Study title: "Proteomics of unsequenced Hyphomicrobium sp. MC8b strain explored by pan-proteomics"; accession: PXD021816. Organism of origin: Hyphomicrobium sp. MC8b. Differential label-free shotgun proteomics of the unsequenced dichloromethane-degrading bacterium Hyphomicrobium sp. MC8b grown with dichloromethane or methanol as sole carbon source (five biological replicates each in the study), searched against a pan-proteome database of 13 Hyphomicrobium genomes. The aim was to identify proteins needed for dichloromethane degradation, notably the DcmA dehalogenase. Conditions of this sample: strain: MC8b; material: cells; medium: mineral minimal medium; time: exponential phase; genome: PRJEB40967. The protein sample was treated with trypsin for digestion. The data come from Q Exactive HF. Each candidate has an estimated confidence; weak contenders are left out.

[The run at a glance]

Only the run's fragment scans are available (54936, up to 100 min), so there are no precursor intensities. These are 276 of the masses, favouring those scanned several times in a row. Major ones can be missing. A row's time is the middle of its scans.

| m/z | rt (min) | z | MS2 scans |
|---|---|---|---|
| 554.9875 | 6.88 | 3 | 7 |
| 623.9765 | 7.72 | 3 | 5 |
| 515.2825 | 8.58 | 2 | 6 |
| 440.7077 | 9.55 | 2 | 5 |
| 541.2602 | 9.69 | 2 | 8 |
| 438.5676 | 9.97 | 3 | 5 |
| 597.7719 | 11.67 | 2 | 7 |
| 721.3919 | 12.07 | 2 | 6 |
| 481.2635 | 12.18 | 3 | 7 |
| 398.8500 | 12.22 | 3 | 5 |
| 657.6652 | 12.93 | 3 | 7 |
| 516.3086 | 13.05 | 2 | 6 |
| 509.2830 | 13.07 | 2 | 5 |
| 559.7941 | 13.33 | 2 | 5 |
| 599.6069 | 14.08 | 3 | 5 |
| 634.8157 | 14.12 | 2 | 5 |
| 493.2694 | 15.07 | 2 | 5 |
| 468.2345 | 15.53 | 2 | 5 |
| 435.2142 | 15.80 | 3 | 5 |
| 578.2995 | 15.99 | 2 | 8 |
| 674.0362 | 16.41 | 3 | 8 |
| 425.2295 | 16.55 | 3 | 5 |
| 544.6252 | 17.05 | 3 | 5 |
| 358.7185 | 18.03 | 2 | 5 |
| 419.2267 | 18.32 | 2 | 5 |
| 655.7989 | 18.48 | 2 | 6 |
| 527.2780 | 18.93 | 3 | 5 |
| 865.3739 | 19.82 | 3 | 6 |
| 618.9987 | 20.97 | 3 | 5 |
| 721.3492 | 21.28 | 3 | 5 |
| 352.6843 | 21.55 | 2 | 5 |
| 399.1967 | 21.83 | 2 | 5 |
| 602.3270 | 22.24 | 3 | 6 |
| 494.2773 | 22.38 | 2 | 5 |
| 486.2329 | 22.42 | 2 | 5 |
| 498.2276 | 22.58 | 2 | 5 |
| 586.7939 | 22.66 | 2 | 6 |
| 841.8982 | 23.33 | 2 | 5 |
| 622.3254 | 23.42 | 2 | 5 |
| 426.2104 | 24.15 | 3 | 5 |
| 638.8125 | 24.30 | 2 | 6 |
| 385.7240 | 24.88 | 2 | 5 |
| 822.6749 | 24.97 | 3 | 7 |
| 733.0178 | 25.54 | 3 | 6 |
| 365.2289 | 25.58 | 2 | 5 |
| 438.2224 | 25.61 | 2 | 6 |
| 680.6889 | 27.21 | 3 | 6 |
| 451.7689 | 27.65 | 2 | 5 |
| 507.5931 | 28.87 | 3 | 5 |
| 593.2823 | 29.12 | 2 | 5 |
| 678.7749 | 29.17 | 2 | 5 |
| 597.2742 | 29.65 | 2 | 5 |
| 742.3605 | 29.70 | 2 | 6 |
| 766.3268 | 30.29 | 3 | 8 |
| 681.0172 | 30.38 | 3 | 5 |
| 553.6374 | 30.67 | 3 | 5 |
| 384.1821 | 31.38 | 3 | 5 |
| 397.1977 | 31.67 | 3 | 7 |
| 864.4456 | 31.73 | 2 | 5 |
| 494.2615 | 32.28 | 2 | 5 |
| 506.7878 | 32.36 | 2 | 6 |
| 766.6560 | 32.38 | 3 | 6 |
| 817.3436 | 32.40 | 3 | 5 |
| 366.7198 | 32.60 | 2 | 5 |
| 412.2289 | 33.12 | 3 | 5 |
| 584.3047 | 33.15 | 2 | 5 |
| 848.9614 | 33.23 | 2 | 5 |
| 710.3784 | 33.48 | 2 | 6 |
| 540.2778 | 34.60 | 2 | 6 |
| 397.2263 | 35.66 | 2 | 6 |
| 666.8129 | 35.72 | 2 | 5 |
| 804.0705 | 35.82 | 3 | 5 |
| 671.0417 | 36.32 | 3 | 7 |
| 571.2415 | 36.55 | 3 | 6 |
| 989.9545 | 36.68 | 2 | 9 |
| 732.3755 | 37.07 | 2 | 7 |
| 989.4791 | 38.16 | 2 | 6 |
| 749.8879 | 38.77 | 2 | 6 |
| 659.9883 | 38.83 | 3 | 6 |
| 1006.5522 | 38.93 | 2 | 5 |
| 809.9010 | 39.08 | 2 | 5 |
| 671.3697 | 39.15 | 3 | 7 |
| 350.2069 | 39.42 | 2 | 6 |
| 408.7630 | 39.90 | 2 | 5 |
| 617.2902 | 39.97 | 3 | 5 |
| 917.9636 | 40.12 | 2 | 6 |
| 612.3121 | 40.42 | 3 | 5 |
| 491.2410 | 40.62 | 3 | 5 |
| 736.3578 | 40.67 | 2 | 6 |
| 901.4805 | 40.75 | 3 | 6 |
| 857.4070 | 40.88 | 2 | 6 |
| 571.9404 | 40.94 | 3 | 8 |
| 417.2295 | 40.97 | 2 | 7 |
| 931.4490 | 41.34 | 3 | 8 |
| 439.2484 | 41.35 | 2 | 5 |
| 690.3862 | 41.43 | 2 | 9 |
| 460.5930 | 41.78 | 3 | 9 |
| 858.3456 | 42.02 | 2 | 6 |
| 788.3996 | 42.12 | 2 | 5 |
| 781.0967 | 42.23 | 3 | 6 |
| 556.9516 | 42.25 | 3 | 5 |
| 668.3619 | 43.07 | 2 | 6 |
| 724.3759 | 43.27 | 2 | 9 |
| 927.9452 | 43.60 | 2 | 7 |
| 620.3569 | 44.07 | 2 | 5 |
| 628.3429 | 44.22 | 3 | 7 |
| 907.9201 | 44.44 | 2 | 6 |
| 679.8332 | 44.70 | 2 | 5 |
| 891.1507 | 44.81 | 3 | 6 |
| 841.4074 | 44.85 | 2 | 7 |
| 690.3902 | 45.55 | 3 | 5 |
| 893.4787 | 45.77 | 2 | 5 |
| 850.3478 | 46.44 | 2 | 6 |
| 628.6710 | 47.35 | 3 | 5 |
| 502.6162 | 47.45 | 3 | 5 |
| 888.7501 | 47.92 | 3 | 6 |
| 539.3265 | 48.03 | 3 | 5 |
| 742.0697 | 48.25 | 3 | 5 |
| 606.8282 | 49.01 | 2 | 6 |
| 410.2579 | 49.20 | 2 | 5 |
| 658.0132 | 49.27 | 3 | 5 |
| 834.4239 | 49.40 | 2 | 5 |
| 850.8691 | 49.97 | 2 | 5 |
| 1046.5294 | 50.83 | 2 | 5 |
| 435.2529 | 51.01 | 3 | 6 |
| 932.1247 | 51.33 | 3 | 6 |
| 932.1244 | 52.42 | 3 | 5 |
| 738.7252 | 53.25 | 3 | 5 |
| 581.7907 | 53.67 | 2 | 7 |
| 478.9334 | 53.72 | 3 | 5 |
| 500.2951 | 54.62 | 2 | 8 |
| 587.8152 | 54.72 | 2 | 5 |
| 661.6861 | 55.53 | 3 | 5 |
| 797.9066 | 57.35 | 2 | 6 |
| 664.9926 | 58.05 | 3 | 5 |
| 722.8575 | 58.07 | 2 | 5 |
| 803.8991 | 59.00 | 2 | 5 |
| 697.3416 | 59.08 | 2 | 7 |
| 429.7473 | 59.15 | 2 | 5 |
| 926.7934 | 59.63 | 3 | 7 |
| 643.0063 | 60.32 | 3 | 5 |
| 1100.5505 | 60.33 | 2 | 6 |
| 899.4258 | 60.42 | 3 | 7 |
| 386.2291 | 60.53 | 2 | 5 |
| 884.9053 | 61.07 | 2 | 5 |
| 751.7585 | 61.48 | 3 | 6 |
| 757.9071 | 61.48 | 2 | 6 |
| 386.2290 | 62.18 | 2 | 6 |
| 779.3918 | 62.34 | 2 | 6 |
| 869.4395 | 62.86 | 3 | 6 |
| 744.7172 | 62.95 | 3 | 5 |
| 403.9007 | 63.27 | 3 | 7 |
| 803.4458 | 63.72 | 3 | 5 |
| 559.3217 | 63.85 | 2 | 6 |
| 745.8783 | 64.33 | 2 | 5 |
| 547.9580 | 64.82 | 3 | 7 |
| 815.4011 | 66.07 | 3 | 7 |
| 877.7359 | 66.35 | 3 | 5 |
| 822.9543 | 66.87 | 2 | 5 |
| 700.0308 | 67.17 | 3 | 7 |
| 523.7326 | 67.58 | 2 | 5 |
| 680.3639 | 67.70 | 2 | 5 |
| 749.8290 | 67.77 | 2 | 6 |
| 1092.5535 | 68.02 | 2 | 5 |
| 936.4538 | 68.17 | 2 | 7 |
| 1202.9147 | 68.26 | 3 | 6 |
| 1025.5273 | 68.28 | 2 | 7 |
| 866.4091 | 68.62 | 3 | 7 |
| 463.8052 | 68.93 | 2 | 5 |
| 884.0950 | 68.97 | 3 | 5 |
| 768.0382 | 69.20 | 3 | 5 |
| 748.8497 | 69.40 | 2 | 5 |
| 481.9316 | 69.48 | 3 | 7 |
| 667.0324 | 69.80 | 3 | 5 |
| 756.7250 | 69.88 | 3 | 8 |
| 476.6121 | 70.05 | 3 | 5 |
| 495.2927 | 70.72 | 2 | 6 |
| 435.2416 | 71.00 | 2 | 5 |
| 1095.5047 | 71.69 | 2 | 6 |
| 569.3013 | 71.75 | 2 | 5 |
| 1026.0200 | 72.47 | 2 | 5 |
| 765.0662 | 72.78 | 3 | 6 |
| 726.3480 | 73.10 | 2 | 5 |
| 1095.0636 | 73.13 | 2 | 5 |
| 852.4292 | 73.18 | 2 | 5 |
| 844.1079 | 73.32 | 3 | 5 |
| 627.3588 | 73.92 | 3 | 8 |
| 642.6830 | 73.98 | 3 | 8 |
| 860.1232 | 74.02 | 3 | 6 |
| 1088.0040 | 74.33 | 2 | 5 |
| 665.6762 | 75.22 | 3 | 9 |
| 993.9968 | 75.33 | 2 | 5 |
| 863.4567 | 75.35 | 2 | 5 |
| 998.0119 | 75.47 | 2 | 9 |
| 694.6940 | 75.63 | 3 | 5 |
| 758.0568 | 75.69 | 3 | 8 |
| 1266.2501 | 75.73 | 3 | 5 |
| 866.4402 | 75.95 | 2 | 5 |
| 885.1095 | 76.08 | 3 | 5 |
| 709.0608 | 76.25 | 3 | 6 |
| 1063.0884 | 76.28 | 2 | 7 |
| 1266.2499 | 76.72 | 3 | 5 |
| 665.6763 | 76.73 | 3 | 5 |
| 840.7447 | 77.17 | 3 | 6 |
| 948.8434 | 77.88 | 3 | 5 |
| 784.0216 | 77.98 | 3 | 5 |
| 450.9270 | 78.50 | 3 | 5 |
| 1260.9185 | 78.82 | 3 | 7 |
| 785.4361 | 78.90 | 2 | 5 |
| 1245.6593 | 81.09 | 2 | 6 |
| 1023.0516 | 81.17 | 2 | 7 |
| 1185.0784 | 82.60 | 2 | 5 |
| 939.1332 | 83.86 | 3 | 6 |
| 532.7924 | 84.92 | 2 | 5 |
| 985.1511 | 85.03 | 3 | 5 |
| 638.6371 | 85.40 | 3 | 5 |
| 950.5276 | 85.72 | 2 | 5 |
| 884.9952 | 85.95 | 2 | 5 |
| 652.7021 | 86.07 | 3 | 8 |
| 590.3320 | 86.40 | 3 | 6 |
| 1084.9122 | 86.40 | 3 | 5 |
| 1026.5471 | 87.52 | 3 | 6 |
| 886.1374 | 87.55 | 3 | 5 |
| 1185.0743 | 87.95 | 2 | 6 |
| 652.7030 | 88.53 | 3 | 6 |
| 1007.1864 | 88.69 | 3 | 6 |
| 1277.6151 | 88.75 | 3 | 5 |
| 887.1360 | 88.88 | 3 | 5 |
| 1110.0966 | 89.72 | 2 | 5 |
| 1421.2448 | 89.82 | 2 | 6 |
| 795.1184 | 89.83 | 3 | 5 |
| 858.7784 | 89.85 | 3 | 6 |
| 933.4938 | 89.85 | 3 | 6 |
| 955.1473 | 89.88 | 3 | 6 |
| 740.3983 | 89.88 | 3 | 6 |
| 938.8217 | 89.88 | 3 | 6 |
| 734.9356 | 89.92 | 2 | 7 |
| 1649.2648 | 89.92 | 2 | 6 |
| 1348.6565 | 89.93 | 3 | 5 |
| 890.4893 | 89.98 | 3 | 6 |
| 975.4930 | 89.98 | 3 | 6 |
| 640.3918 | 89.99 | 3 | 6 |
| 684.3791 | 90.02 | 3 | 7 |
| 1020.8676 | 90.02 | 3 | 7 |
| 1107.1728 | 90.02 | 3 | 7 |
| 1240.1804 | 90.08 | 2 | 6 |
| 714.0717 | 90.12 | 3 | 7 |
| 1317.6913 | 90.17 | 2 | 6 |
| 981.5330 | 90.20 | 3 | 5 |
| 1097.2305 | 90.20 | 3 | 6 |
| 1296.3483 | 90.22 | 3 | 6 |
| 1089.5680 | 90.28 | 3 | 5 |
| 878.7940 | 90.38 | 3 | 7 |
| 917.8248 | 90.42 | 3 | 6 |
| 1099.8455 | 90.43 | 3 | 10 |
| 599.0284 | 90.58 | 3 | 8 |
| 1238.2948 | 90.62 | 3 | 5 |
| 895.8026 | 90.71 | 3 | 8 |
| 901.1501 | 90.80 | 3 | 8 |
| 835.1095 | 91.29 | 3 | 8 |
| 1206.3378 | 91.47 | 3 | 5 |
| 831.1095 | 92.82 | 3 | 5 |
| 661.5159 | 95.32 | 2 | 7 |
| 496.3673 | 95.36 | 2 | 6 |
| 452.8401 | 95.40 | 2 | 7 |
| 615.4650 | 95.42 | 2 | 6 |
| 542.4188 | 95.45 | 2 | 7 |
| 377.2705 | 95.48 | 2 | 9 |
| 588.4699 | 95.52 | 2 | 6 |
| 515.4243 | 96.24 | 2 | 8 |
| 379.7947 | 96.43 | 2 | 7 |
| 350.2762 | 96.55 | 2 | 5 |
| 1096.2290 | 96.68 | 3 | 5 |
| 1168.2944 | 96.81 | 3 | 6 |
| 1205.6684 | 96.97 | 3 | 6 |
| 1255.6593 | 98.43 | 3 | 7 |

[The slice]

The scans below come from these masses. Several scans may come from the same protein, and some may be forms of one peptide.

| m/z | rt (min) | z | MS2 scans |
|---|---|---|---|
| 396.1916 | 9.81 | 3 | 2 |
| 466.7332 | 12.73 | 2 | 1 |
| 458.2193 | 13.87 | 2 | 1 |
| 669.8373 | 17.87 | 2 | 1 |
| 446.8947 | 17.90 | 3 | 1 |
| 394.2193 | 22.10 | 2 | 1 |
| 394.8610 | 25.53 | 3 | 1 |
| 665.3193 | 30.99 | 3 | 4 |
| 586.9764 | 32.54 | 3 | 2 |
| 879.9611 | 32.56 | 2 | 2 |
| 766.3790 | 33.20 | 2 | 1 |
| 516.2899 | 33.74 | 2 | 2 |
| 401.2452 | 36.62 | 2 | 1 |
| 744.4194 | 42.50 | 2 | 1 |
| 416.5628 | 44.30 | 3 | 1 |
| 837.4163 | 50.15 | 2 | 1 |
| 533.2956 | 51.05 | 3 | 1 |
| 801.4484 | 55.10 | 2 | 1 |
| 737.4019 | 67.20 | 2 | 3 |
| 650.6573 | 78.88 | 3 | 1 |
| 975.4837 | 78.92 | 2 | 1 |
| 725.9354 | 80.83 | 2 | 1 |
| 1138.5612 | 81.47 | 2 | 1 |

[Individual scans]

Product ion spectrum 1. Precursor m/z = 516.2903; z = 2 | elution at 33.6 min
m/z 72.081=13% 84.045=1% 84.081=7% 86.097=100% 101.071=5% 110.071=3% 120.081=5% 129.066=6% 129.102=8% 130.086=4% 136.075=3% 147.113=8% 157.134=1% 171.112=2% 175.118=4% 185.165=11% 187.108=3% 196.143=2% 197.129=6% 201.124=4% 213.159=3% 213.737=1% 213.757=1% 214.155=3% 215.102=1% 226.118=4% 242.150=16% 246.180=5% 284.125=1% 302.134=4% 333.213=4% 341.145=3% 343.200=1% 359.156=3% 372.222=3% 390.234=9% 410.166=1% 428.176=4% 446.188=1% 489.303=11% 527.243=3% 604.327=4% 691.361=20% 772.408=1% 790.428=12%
Possible sequences:
#1 GAIVSDVGSVK (0.99)
Source protein: prephenate dehydrogenase (SAMN04488557_2753, A0A1I7NQ07, Hyphomicrobium facile)
Fragment annotation:
86.097,imm(L/I)
691.361,y7
242.150,b3
72.081,imm(V)
790.428,y8
185.165,internal-IV-28
489.303,y5
390.234,y4
129.102,y1-18
147.113,y1
84.081,imm(K-17)
129.066,b2
101.071,a2
246.180,y2
333.213,y3
130.086,y1-17
302.134,internal-VSD
604.327,y6
359.156,internal-SDVG
214.155,a3
213.159,internal-IV
372.222,y4-18
187.108,internal-VS
215.102,internal-DV
343.200,internal-VGSV
284.125,internal-VSD-18

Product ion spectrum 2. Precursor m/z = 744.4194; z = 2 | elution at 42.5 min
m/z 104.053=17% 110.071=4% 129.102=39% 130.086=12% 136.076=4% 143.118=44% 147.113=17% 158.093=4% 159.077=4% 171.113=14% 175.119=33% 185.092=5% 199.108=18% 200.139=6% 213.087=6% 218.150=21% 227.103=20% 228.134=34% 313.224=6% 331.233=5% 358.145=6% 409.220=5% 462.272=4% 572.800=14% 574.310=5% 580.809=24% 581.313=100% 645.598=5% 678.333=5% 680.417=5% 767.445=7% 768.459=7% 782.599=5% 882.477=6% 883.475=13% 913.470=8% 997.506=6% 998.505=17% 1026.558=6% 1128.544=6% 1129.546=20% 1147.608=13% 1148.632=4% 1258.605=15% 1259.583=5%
Possible sequences:
#1 AVGISGKDANLMIAK (0.95)
Source protein: Acetylglutamate kinase (argB, A0A1I7NU68, Hyphomicrobium facile)
Fragment annotation:
143.118,a2
129.102,y1-18
228.134,b3
218.150,y2
147.113,y1
104.053,imm(M)
171.113,b2
1147.608,y11
130.086,y1-17
913.470,b10
313.224,y3-18
1026.558,b11
200.139,a3
574.310,y11^2+
331.233,y3
462.272,y4

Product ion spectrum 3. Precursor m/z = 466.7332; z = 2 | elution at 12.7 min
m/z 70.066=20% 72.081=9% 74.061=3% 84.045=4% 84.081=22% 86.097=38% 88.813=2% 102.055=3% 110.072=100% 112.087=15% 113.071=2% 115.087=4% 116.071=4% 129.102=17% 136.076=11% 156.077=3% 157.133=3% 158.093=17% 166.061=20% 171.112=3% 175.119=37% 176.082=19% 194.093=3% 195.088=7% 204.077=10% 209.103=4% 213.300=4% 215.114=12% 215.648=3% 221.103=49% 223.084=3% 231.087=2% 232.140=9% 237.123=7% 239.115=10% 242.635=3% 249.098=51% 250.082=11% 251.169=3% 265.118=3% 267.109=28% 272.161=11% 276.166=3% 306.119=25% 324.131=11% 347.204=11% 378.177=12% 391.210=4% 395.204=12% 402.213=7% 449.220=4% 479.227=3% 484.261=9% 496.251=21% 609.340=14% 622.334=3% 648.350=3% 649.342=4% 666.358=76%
Possible sequences:
#1 EHGLTYGR (0.99)
Source protein: Large ribosomal subunit protein bL20 (rplT, A0A1I7MUA9, Hyphomicrobium facile)
Fragment annotation:
110.072,imm(H)
666.358,y6
249.098,b2-18
86.097,imm(L/I)
175.119,y1
267.109,b2
306.119,b3-18
496.251,y4
158.093,y1-17
112.087,imm(R-17)
609.340,y5
378.177,y3-17
215.114,y2-17
395.204,y3
136.076,imm(Y)
272.161,internal-GLT
324.131,b3
239.115,a2
232.140,y2
237.123,internal-TY-28
402.213,y7^2+
195.088,internal-HG
84.045,imm(E-18)
265.118,internal-TY
171.112,internal-GL
74.061,imm(T)
479.227,y4-17
648.350,y6-18
102.055,a1

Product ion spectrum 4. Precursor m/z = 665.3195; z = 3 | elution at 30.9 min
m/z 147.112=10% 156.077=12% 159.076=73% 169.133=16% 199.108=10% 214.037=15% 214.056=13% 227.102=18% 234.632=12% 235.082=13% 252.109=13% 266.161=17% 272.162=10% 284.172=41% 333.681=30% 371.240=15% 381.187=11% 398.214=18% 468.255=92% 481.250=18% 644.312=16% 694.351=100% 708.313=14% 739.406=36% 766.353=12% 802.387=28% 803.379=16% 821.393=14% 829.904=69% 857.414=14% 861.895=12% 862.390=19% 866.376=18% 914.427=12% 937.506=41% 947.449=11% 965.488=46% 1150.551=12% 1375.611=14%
Possible sequences:
#1 TGLPVRDPEYGTRMDHK plus a sodium ion in place of a proton (+21.982 Da), site not determined (0.90)
Fragment annotation:
694.351,internal-PVRDPE
468.255,internal-PVRD
159.076,b2
965.488,b9
284.172,y2
937.506,a9
739.406,b7
862.390,y14^2+ M+1
866.376,y7
266.161,y2-18
708.313,y5
861.895,y14^2+
272.162,b3
147.112,y1

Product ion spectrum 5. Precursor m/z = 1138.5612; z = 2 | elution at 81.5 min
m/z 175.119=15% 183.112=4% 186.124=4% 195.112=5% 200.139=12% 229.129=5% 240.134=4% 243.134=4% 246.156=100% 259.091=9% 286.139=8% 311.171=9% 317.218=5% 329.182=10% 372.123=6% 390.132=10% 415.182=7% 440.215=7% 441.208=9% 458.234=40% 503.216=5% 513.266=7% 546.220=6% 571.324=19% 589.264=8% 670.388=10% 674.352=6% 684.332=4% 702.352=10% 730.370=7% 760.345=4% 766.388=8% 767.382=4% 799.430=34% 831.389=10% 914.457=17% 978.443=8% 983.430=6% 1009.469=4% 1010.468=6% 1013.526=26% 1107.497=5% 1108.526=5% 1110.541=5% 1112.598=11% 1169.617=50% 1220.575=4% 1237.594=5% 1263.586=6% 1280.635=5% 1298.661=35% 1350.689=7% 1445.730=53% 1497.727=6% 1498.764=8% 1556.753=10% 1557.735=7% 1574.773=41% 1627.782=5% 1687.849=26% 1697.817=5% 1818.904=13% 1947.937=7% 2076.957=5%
Possible sequences:
#1 AKEEMLEFEGVVDEVLPDAR (0.99)
Source protein: Translation initiation factor IF-1 (infA, A0A1I7NPZ7, Hyphomicrobium facile)
Fragment annotation:
246.156,y2
1445.730,y13
1169.617,y11
1574.773,y14
458.234,y4
1298.661,y12
799.430,y7
1013.526,y9
1687.849,y15
571.324,y5
914.457,y8
175.119,y1
1818.904,b16
200.139,b2
1112.598,y10
329.182,b3
702.352,b6
390.132,internal-EEM
1556.753,y14-18
670.388,y6
831.389,b7
441.208,y4-17
311.171,b3-18
259.091,internal-EE
286.139,internal-EGV
589.264,b5
1947.937,y17
1557.735,y14-17
440.215,b4-18
674.352,a6
372.123,internal-EEM-18
1263.586,b11
1280.635,y12-18
1107.497,b9
2076.957,y18
503.216,internal-EEML
229.129,y2-17
183.112,b2-17
684.332,b6-18
243.134,internal-LE

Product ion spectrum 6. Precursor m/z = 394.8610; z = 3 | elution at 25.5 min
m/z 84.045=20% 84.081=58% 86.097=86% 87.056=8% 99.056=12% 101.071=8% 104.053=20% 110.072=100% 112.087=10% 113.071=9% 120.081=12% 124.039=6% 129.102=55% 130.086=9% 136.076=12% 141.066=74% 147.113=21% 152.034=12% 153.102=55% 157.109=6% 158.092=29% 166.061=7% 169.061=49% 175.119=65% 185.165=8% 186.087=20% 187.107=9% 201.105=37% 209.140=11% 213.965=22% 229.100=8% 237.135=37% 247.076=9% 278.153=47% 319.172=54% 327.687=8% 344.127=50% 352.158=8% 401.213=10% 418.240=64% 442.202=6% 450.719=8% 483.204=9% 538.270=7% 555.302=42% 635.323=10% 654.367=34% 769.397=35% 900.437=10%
Possible sequences:
#1 ANPMDVHVGSR (0.99)
Source protein: Transcriptional regulator, contains XRE-family HTH domain (SAMN04488557_3454, A0A1I7NTL3, Hyphomicrobium facile)
Fragment annotation:
110.072,imm(H)
175.119,y1
418.240,y4
319.172,y3
344.127,internal-PMD
169.061,b2-17
278.153,y5^2+
555.302,y5
201.105,internal-PM-28
237.135,internal-VH
769.397,y7
654.367,y6
158.092,a2
186.087,b2
104.053,imm(M)
209.140,internal-VH-28
401.213,y4-17
112.087,imm(R-17)
900.437,y8
247.076,internal-MD
483.204,internal-MDVH
87.056,imm(N)
352.158,internal-DVH
229.100,internal-PM
327.687,y6^2+
450.719,y8^2+
538.270,y5-17
157.109,y1-18

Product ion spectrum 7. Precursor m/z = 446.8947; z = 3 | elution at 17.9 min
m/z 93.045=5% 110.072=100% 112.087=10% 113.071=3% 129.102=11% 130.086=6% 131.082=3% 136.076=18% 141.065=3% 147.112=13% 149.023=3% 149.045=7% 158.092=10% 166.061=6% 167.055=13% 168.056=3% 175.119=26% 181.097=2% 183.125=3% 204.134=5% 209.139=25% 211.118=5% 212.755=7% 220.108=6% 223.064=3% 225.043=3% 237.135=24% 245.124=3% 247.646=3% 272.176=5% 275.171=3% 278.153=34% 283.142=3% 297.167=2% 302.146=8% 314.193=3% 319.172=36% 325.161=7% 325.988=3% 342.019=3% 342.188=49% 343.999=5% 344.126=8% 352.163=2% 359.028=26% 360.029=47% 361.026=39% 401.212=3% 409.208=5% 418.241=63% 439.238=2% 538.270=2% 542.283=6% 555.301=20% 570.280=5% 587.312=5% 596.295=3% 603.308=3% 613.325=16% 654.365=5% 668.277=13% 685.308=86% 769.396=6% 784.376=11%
Against scan 6, the neutral mass is about 156.10 Da heavier. Shared peaks include that scan's y1, y3, y4, y5, y5^2+, y6 and y7. Shifted by that mass: scan 6's b2 to 342.188 (b3 here).
Possible sequences:
#1 RANPMDVHVGSR (0.99)
Source protein: Transcriptional regulator, contains XRE-family HTH domain (SAMN04488557_3454, A0A1I7NTL3, Hyphomicrobium facile)
Fragment annotation:
110.072,imm(H)
685.308,b6
418.241,y4
342.188,b3
319.172,y3
278.153,y5^2+
175.119,y1
209.139,internal-VH-28
237.135,internal-VH
555.301,y5
668.277,b6-17
784.376,b7
112.087,imm(R-17)
158.092,y1-17
344.126,internal-PMD
302.146,y3-17
325.161,b3-17
542.283,a5
769.396,y7
211.118,b2-17
570.280,b5
654.365,y6
401.212,y4-17
314.193,a3
283.142,internal-ANP
245.124,y2-17
439.238,b4
352.163,internal-DVH
538.270,y5-17

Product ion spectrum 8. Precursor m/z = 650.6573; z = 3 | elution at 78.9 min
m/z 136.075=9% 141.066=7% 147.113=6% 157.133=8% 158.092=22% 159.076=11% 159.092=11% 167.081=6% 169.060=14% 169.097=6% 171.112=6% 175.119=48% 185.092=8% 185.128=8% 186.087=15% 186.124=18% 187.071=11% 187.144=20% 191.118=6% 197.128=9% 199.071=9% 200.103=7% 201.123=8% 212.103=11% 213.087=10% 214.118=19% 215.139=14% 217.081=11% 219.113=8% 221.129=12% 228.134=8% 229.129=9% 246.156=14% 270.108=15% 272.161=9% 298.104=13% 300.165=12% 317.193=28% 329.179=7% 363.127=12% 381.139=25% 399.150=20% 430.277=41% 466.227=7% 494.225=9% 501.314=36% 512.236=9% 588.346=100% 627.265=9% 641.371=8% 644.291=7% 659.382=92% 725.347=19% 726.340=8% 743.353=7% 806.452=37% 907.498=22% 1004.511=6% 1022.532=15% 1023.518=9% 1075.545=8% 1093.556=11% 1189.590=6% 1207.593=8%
Possible sequences:
#1 EGETLNVNADTFASALAAR (0.99)
Source protein: Acetylglutamate kinase (argB, A0A1I7NU68, Hyphomicrobium facile)
Fragment annotation:
588.346,y6
659.382,y7
175.119,y1
430.277,y4
806.452,y8
501.314,y5
317.193,y3
158.092,y1-17
907.498,y9
187.144,internal-TL-28
399.150,b4-18
725.347,b7-18
214.118,internal-NV
186.124,internal-NV-28
1022.532,y10
186.087,internal-NA
169.060,b2-18
215.139,internal-TL
246.156,y2
298.104,b3-18
300.165,y3-17
1093.556,y11
159.076,a2
217.081,internal-DT
187.071,b2
272.161,internal-SAL
512.236,b5-18
229.129,y2-17
197.128,internal-TL-18
199.071,internal-DT-18
627.265,b6-17
219.113,internal-FA
228.134,internal-LN
641.371,y7-18
185.128,internal-AL
157.133,internal-AL-28
1075.545,y11-18
329.179,internal-TLN
743.353,b7
644.291,b6
1189.590,y12-18
191.118,internal-FA-28
1004.511,y10-18

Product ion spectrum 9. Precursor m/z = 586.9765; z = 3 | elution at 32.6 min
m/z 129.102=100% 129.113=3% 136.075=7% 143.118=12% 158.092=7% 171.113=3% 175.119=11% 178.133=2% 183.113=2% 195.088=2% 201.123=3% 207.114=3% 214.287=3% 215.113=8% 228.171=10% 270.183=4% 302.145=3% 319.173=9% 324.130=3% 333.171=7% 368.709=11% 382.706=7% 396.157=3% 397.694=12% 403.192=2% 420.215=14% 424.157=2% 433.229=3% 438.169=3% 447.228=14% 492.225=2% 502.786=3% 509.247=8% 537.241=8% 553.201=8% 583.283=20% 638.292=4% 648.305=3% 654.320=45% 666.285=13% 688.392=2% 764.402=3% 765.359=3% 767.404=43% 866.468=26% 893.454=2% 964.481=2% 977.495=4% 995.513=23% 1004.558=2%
Possible sequences:
#1 VKLDNGHEVIAYTSGR (0.95)
Source protein: Translation initiation factor IF-1 (infA, A0A1I7NPZ7, Hyphomicrobium facile)
Fragment annotation:
654.320,y6
767.404,y7
866.468,y8
995.513,y9
583.283,y5
447.228,b8^2+
420.215,y4
175.119,y1
228.171,b2
319.173,y3
215.113,y2-17
136.075,imm(Y)
158.092,y1-17
382.706,b7^2+
977.495,y9-18
302.145,y3-17
324.130,internal-GHE
129.113,imm(R)
764.402,b7
893.454,b8
403.192,y4-17
195.088,internal-GH
424.157,internal-DNGH

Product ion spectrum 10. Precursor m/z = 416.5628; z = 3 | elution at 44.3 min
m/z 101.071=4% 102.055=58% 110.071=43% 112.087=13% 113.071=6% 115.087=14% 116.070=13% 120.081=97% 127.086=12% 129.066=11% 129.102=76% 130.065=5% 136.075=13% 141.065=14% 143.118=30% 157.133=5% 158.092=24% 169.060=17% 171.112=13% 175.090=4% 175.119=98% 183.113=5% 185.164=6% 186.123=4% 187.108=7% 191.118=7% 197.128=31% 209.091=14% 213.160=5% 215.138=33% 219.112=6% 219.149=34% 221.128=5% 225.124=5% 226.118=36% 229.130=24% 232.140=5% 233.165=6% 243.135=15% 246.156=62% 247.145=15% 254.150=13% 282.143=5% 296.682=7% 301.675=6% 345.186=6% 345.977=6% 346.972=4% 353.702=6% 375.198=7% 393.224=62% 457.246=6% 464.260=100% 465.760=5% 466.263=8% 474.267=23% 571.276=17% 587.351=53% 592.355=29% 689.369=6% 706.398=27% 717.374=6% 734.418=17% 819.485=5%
Possible sequences:
#1 EGLELNKAFAR (0.99)
Source protein: Transcriptional regulator, contains XRE-family HTH domain (SAMN04488557_3454, A0A1I7NTL3, Hyphomicrobium facile)
Fragment annotation:
464.260,y4
175.119,y1
120.081,imm(F)
246.156,y2
393.224,y3
102.055,a1
215.138,internal-LE-28
143.118,internal-GL-28
592.355,y5
706.398,y6
229.130,y2-17
158.092,y1-17
169.060,b2-18
243.135,internal-LE
171.112,internal-GL
112.087,imm(R-17)
296.682,y5^2+
191.118,internal-AF-28
353.702,y6^2+
345.186,y6-17^2+
689.369,y6-17
219.112,internal-AF
282.143,b3-18
819.485,y7
465.760,y8-18^2+
225.124,internal-LE-18

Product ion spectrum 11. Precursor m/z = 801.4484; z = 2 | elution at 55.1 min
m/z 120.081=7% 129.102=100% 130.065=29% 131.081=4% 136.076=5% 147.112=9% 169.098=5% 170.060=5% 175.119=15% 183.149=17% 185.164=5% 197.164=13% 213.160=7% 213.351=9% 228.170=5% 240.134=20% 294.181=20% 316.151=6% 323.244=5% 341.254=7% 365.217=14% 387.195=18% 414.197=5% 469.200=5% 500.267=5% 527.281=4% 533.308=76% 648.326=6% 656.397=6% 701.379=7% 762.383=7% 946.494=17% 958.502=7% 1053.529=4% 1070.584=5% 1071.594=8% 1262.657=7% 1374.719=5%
Possible sequences: no reliable match

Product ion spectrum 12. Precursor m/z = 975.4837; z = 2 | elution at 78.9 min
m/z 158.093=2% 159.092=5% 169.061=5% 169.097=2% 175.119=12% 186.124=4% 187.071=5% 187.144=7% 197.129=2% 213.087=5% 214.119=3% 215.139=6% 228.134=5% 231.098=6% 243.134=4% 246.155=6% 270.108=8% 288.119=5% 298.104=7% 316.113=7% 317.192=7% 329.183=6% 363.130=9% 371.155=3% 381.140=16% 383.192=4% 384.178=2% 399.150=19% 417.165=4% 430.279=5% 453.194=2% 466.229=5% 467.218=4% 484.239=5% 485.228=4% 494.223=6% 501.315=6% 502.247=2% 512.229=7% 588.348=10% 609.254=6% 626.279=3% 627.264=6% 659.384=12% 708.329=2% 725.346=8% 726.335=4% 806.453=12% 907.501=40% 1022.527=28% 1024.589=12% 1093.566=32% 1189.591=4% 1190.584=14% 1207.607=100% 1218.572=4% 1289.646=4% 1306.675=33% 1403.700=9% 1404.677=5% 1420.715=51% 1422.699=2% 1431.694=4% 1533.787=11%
Same neutral mass as scan 8, in a different charge state and at about the same time. The peaks in common include scan 8's y4, y5, y6, y7, y8, y9, y10 and y11.
Possible sequences:
#1 EGETLNVNADTFASALAAR (0.99)
Source protein: Acetylglutamate kinase (argB, A0A1I7NU68, Hyphomicrobium facile)
Fragment annotation:
1207.607,y12
1420.715,y14
907.501,y9
1306.675,y13
1093.566,y11
1022.527,y10
399.150,b4-18
1190.584,y12-17
659.384,y7
806.453,y8
175.119,y1
1533.787,y15
588.348,y6
1403.700,y14-17
725.346,b7-18
187.144,internal-TL-28
298.104,b3-18
317.192,y3
512.229,b5-18
316.113,b3
627.264,b6-17
215.139,internal-TL
231.098,internal-ET
246.155,y2
329.183,internal-TLN
501.315,y5
430.279,y4
169.061,b2-18
288.119,a3
228.134,internal-LN
187.071,b2
213.087,internal-ET-18
1289.646,y13-17
186.124,internal-NV-28
1189.591,y12-18
726.335,b7-17
417.165,b4
626.279,b6-18
214.119,internal-NV
158.093,y1-17
197.129,internal-TL-18

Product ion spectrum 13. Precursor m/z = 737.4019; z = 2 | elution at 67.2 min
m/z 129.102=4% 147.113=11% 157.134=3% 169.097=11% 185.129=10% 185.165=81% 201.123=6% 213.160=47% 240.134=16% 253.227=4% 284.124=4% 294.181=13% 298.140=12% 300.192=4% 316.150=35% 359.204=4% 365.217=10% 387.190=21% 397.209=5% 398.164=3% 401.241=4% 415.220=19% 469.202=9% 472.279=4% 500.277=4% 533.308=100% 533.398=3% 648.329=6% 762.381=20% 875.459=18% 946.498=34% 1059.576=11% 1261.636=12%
Possible sequences: none found

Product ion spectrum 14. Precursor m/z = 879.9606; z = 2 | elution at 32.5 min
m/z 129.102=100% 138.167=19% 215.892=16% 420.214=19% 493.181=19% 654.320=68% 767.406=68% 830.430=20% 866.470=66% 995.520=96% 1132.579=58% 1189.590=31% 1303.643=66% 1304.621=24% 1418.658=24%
The same neutral mass as scan 9, in a different charge state and at about the same time. Recurring here: scan 9's y4, y6, y7, y8 and y9.
Possible sequences:
#1 VKLDNGHEVIAYTSGR (0.99)
Source protein: Translation initiation factor IF-1 (infA, A0A1I7NPZ7, Hyphomicrobium facile)
Fragment annotation:
995.520,y9
654.320,y6
767.406,y7
866.470,y8
1303.643,y12
1132.579,y10
1189.590,y11
1418.658,y13
830.430,y15^2+
420.214,y4

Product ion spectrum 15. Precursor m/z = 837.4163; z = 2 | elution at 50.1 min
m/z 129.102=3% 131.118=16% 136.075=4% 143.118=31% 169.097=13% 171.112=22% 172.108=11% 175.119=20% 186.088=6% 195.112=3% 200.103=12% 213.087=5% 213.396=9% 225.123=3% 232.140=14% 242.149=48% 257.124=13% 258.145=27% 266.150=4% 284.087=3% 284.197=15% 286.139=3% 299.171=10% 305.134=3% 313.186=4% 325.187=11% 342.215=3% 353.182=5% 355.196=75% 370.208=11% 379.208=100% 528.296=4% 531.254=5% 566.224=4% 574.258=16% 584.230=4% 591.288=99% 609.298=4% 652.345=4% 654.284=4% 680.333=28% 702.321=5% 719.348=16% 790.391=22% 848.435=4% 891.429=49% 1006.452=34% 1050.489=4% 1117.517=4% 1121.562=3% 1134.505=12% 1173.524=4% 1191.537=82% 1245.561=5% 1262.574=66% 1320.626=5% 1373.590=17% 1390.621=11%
Possible sequences:
#1 GIIQAGQDTAQPDFGR (0.99)
Source protein: prephenate dehydrogenase (SAMN04488557_2753, A0A1I7NQ07, Hyphomicrobium facile)
Fragment annotation:
379.208,y3
591.288,y5
1191.537,y11
1262.574,y12
891.429,y8
242.149,internal-IQ
1006.452,y9
143.118,a2
790.391,y7
171.112,b2
175.119,y1
574.258,y5-17
719.348,y6
284.197,b3
232.140,y2
257.124,internal-QAG
200.103,internal-QA
1134.505,y10
1390.621,y13
370.208,internal-IQAG
172.108,internal-QA-28
186.088,internal-GQ
702.321,y6-17
213.087,internal-PD
313.186,internal-IQA
1173.524,y11-18

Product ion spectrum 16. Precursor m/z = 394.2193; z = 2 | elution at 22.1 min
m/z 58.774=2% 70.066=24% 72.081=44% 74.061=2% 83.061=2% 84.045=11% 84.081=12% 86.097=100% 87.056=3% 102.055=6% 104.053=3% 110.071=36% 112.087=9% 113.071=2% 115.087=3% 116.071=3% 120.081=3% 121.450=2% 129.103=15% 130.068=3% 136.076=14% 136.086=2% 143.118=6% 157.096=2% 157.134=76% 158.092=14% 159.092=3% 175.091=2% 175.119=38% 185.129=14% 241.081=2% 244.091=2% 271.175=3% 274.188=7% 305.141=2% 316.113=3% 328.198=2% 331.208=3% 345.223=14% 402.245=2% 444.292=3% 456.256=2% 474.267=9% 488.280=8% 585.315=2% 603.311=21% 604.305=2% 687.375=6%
Possible sequences: not identified

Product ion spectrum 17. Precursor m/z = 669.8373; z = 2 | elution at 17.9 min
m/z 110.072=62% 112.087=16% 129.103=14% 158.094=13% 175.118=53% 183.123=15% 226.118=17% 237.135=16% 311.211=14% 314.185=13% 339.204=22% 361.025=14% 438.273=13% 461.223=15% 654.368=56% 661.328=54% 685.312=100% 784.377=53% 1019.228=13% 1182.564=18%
Same neutral mass as scan 7, in a different charge state and at about the same time. The peaks in common include scan 7's b6, b7, y1 and y6.
Possible sequences:
#1 RANPMDVHVGSR (0.90)
Source protein: Transcriptional regulator, contains XRE-family HTH domain (SAMN04488557_3454, A0A1I7NTL3, Hyphomicrobium facile)
Fragment annotation:
685.312,b6
110.072,imm(H)
654.368,y6
661.328,p-17^2+
175.118,y1
784.377,b7
1182.564,y11
112.087,imm(R-17)
237.135,internal-VH
461.223,b8^2+
158.094,y1-17

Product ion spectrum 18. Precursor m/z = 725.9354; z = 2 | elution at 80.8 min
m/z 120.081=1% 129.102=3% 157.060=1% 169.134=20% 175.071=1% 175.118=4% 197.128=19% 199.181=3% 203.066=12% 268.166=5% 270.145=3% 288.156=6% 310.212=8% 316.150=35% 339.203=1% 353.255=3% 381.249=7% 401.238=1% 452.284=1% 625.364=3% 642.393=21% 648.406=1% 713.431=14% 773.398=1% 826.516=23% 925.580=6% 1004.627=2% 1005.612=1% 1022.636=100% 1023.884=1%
Possible sequences:
#1 SDLIPVIAPVAISR (0.99)
Source protein: Acetylglutamate kinase (argB, A0A1I7NU68, Hyphomicrobium facile)
Fragment annotation:
1022.636,y10
316.150,b3
826.516,y8
642.393,y6
169.134,internal-PV-28
197.128,internal-PV
713.431,y7
203.066,b2
310.212,internal-IPV
381.249,internal-PVIA
288.156,a3
925.580,y9
268.166,internal-APV
175.118,y1
1004.627,y10-18
175.071,a2
339.203,internal-APVA

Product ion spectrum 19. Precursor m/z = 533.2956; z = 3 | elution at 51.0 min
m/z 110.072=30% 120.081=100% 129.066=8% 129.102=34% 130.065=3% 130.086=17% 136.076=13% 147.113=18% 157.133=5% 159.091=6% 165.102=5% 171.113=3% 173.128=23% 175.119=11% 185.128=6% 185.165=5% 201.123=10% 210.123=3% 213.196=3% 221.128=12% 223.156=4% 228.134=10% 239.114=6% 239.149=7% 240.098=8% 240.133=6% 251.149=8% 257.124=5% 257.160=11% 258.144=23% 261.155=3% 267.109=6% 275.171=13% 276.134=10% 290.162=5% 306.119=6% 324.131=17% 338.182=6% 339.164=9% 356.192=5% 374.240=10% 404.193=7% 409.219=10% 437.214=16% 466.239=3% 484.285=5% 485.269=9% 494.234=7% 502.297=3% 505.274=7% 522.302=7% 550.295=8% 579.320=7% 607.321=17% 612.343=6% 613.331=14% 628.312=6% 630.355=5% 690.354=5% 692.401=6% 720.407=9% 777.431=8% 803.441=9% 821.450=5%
Possible sequences:
#1 LGEHLGLTFQQVQK (0.99)
Source protein: Transcriptional regulator, contains XRE-family HTH domain (SAMN04488557_3454, A0A1I7NTL3, Hyphomicrobium facile)
Fragment annotation:
120.081,imm(F)
129.102,y1-18
110.072,imm(H)
258.144,y2-17
147.113,y1
324.131,internal-GEH
130.086,y1-17
607.321,b6
437.214,b4
613.331,y5-17
275.171,y2
257.160,y2-18
276.134,internal-FQ
409.219,a4
228.134,internal-QV
374.240,y3
803.441,b8-18
720.407,b7
485.269,y4-17
777.431,y6
550.295,b5
251.149,internal-HL
522.302,a5
579.320,a6
404.193,internal-FQQ
239.114,internal-EH-28
306.119,internal-GEH-18
267.109,internal-EH
356.192,internal-QQV
484.285,y4-18
630.355,y5
257.124,internal-QQ
821.450,b8
223.156,internal-HL-28
171.113,b2
502.297,y4

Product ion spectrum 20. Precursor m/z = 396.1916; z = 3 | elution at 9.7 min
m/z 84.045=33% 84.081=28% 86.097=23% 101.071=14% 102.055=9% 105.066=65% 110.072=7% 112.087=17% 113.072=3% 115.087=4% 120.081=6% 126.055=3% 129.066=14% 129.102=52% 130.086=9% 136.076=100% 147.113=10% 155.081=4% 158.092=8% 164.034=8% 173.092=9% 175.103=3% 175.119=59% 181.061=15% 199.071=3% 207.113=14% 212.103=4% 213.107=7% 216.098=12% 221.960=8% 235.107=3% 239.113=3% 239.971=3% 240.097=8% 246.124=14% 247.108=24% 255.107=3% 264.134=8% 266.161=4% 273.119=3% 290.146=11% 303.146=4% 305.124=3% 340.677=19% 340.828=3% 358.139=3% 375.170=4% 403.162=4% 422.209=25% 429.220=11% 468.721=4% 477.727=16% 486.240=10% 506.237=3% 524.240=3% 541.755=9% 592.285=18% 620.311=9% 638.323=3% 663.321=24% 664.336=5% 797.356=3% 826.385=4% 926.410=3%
Possible sequences:
#1 SQQYAYRDR (0.99)
Source protein: Large ribosomal subunit protein bL20 (rplT, A0A1I7MUA9, Hyphomicrobium facile)
Fragment annotation:
136.076,imm(Y)
175.119,y1
84.045,imm(Q-17)
422.209,y6^2+
663.321,y5-17
340.677,y5^2+
592.285,y4-17
112.087,imm(R-17)
477.727,y7-17^2+
101.071,imm(Q)
207.113,internal-YA-28
216.098,b2
290.146,y2
429.220,y3-17
486.240,y7^2+
541.755,y8-17^2+
158.092,y1-17
826.385,y6-17
199.071,b2-17
235.107,internal-YA
273.119,y2-17
506.237,internal-AYRD

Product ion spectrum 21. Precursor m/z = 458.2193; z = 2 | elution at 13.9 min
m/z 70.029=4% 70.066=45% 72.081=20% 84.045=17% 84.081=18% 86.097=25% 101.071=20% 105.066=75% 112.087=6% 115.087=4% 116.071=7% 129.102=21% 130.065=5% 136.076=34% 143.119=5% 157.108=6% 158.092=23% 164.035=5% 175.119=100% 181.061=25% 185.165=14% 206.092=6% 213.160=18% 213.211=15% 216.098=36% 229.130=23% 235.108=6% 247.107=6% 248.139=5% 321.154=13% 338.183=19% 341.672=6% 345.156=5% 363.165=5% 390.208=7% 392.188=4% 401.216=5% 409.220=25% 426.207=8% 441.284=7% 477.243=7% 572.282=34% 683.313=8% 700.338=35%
Possible sequences:
#1 SQQYAYR (0.90)
Source protein: Large ribosomal subunit protein bL20 (rplT, A0A1I7MUA9, Hyphomicrobium facile)
Fragment annotation:
175.119,y1
216.098,b2
700.338,y5
136.076,imm(Y)
572.282,y4
409.220,y3
158.092,y1-17
101.071,imm(Q)
338.183,y2
84.045,imm(Q-17)
321.154,y2-17
683.313,y5-17
157.108,y1-18
112.087,imm(R-17)
235.108,internal-YA
363.165,internal-QYA
392.188,y3-17

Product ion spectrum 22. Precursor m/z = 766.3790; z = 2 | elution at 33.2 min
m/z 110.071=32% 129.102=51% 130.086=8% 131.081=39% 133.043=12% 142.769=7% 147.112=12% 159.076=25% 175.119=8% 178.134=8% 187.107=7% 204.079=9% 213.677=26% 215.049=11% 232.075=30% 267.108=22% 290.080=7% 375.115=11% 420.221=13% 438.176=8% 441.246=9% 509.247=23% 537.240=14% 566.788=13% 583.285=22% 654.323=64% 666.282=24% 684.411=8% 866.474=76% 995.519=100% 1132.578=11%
Relative to scan 14, this peptide measures about 227.16 Da lighter. Recurring here: scan 14's y4, y6, y8, y9 and y10.
Possible sequences:
#1 LDNGHEVIAYTSGR (0.99)
Source protein: Translation initiation factor IF-1 (infA, A0A1I7NPZ7, Hyphomicrobium facile)
Fragment annotation:
995.519,y9
866.474,y8
654.323,y6
110.071,imm(H)
666.282,b6
509.247,a5
267.108,internal-HE
583.285,y5
537.240,b5
420.221,y4
566.788,y10^2+
1132.578,y10
438.176,internal-NGHE
175.119,y1

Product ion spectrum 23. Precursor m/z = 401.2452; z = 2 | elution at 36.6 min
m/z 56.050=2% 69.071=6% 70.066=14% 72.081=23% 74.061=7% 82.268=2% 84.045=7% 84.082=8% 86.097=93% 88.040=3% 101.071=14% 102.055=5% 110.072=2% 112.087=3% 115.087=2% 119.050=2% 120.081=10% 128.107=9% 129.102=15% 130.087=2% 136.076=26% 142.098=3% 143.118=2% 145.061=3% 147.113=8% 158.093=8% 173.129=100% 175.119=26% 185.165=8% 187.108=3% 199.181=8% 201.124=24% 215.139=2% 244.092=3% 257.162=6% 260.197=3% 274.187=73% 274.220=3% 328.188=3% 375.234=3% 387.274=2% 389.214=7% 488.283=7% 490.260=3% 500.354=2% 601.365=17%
Possible sequences:
#1 SIVDLVR (0.75)
#2 other (0.25)
Source protein: Transcriptional regulator, contains XRE-family HTH domain (SAMN04488557_3454, A0A1I7NTL3, Hyphomicrobium facile), if the peptide is right
Fragment annotation:
173.129,a2
86.097,imm(L/I)
274.187,y2
175.119,y1
201.124,b2
72.081,imm(V)
601.365,y5
158.093,y1-17
257.162,y2-17
328.188,internal-IVD
88.040,imm(D)
112.087,imm(R-17)
387.274,y3

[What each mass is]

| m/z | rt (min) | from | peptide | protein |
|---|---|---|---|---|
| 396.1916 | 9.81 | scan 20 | SQQYAYRDR | rplT |
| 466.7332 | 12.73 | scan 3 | EHGLTYGR | rplT |
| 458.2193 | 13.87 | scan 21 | SQQYAYR | rplT |
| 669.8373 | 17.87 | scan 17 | RANPMDVHVGSR | Transcriptional regulator, contains XRE-family HTH domain (A0A1I7NTL3) |
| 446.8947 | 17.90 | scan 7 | RANPMDVHVGSR | Transcriptional regulator, contains XRE-family HTH domain (A0A1I7NTL3) |
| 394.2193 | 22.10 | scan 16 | unassigned | - |
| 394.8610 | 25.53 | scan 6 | ANPMDVHVGSR | Transcriptional regulator, contains XRE-family HTH domain (A0A1I7NTL3) |
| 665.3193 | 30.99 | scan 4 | TGLPVRDPEYGTRMDHK + a sodium ion in place of a proton (+21.982 Da) (site open) | - |
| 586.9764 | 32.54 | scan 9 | VKLDNGHEVIAYTSGR | infA |
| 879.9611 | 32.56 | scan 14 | VKLDNGHEVIAYTSGR | infA |
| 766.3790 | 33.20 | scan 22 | LDNGHEVIAYTSGR | infA |
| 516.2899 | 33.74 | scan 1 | GAIVSDVGSVK | prephenate dehydrogenase (A0A1I7NQ07) |
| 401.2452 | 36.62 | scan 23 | SIVDLVR (uncertain) | Transcriptional regulator, contains XRE-family HTH domain (A0A1I7NTL3), if the peptide is right |
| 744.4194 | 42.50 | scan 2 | AVGISGKDANLMIAK | argB |
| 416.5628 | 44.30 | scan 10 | EGLELNKAFAR | Transcriptional regulator, contains XRE-family HTH domain (A0A1I7NTL3) |
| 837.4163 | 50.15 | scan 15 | GIIQAGQDTAQPDFGR | prephenate dehydrogenase (A0A1I7NQ07) |
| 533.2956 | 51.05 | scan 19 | LGEHLGLTFQQVQK | Transcriptional regulator, contains XRE-family HTH domain (A0A1I7NTL3) |
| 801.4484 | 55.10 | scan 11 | unassigned | - |
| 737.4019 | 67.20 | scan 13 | unassigned | - |
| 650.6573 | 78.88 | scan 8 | EGETLNVNADTFASALAAR | argB |
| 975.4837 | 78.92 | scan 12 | EGETLNVNADTFASALAAR | argB |
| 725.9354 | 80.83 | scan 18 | SDLIPVIAPVAISR | argB |
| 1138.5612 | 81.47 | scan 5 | AKEEMLEFEGVVDEVLPDAR | infA |

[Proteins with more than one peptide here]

- Scans 1 and 15: 2 peptides of prephenate dehydrogenase (SAMN04488557_2753, A0A1I7NQ07, Hyphomicrobium facile). These scans cover residues 107-117 and 301-316 of its 326 residues.
- Scans 2, 8, 12 and 18: 3 peptides of Acetylglutamate kinase (argB, A0A1I7NU68, Hyphomicrobium facile). These scans cover residues 137-151 and 189-221 of its 318 residues.
- Scans 3, 20 and 21: 3 peptides of Large ribosomal subunit protein bL20 (rplT, A0A1I7MUA9, Hyphomicrobium facile). These scans cover residues 42-50 and 71-78 of its 133 residues.
- Scans 5, 9, 14 and 22: 3 peptides of Translation initiation factor IF-1 (infA, A0A1I7NPZ7, Hyphomicrobium facile). These scans cover residues 2-21 and 24-39 of its 100 residues.
- Scans 6, 7, 10, 17 and 19: 4 peptides of Transcriptional regulator, contains XRE-family HTH domain (SAMN04488557_3454, A0A1I7NTL3, Hyphomicrobium facile). These scans cover residues 22-33, 48-61 and 124-134 of its 156 residues. Scan 23 may belong here too.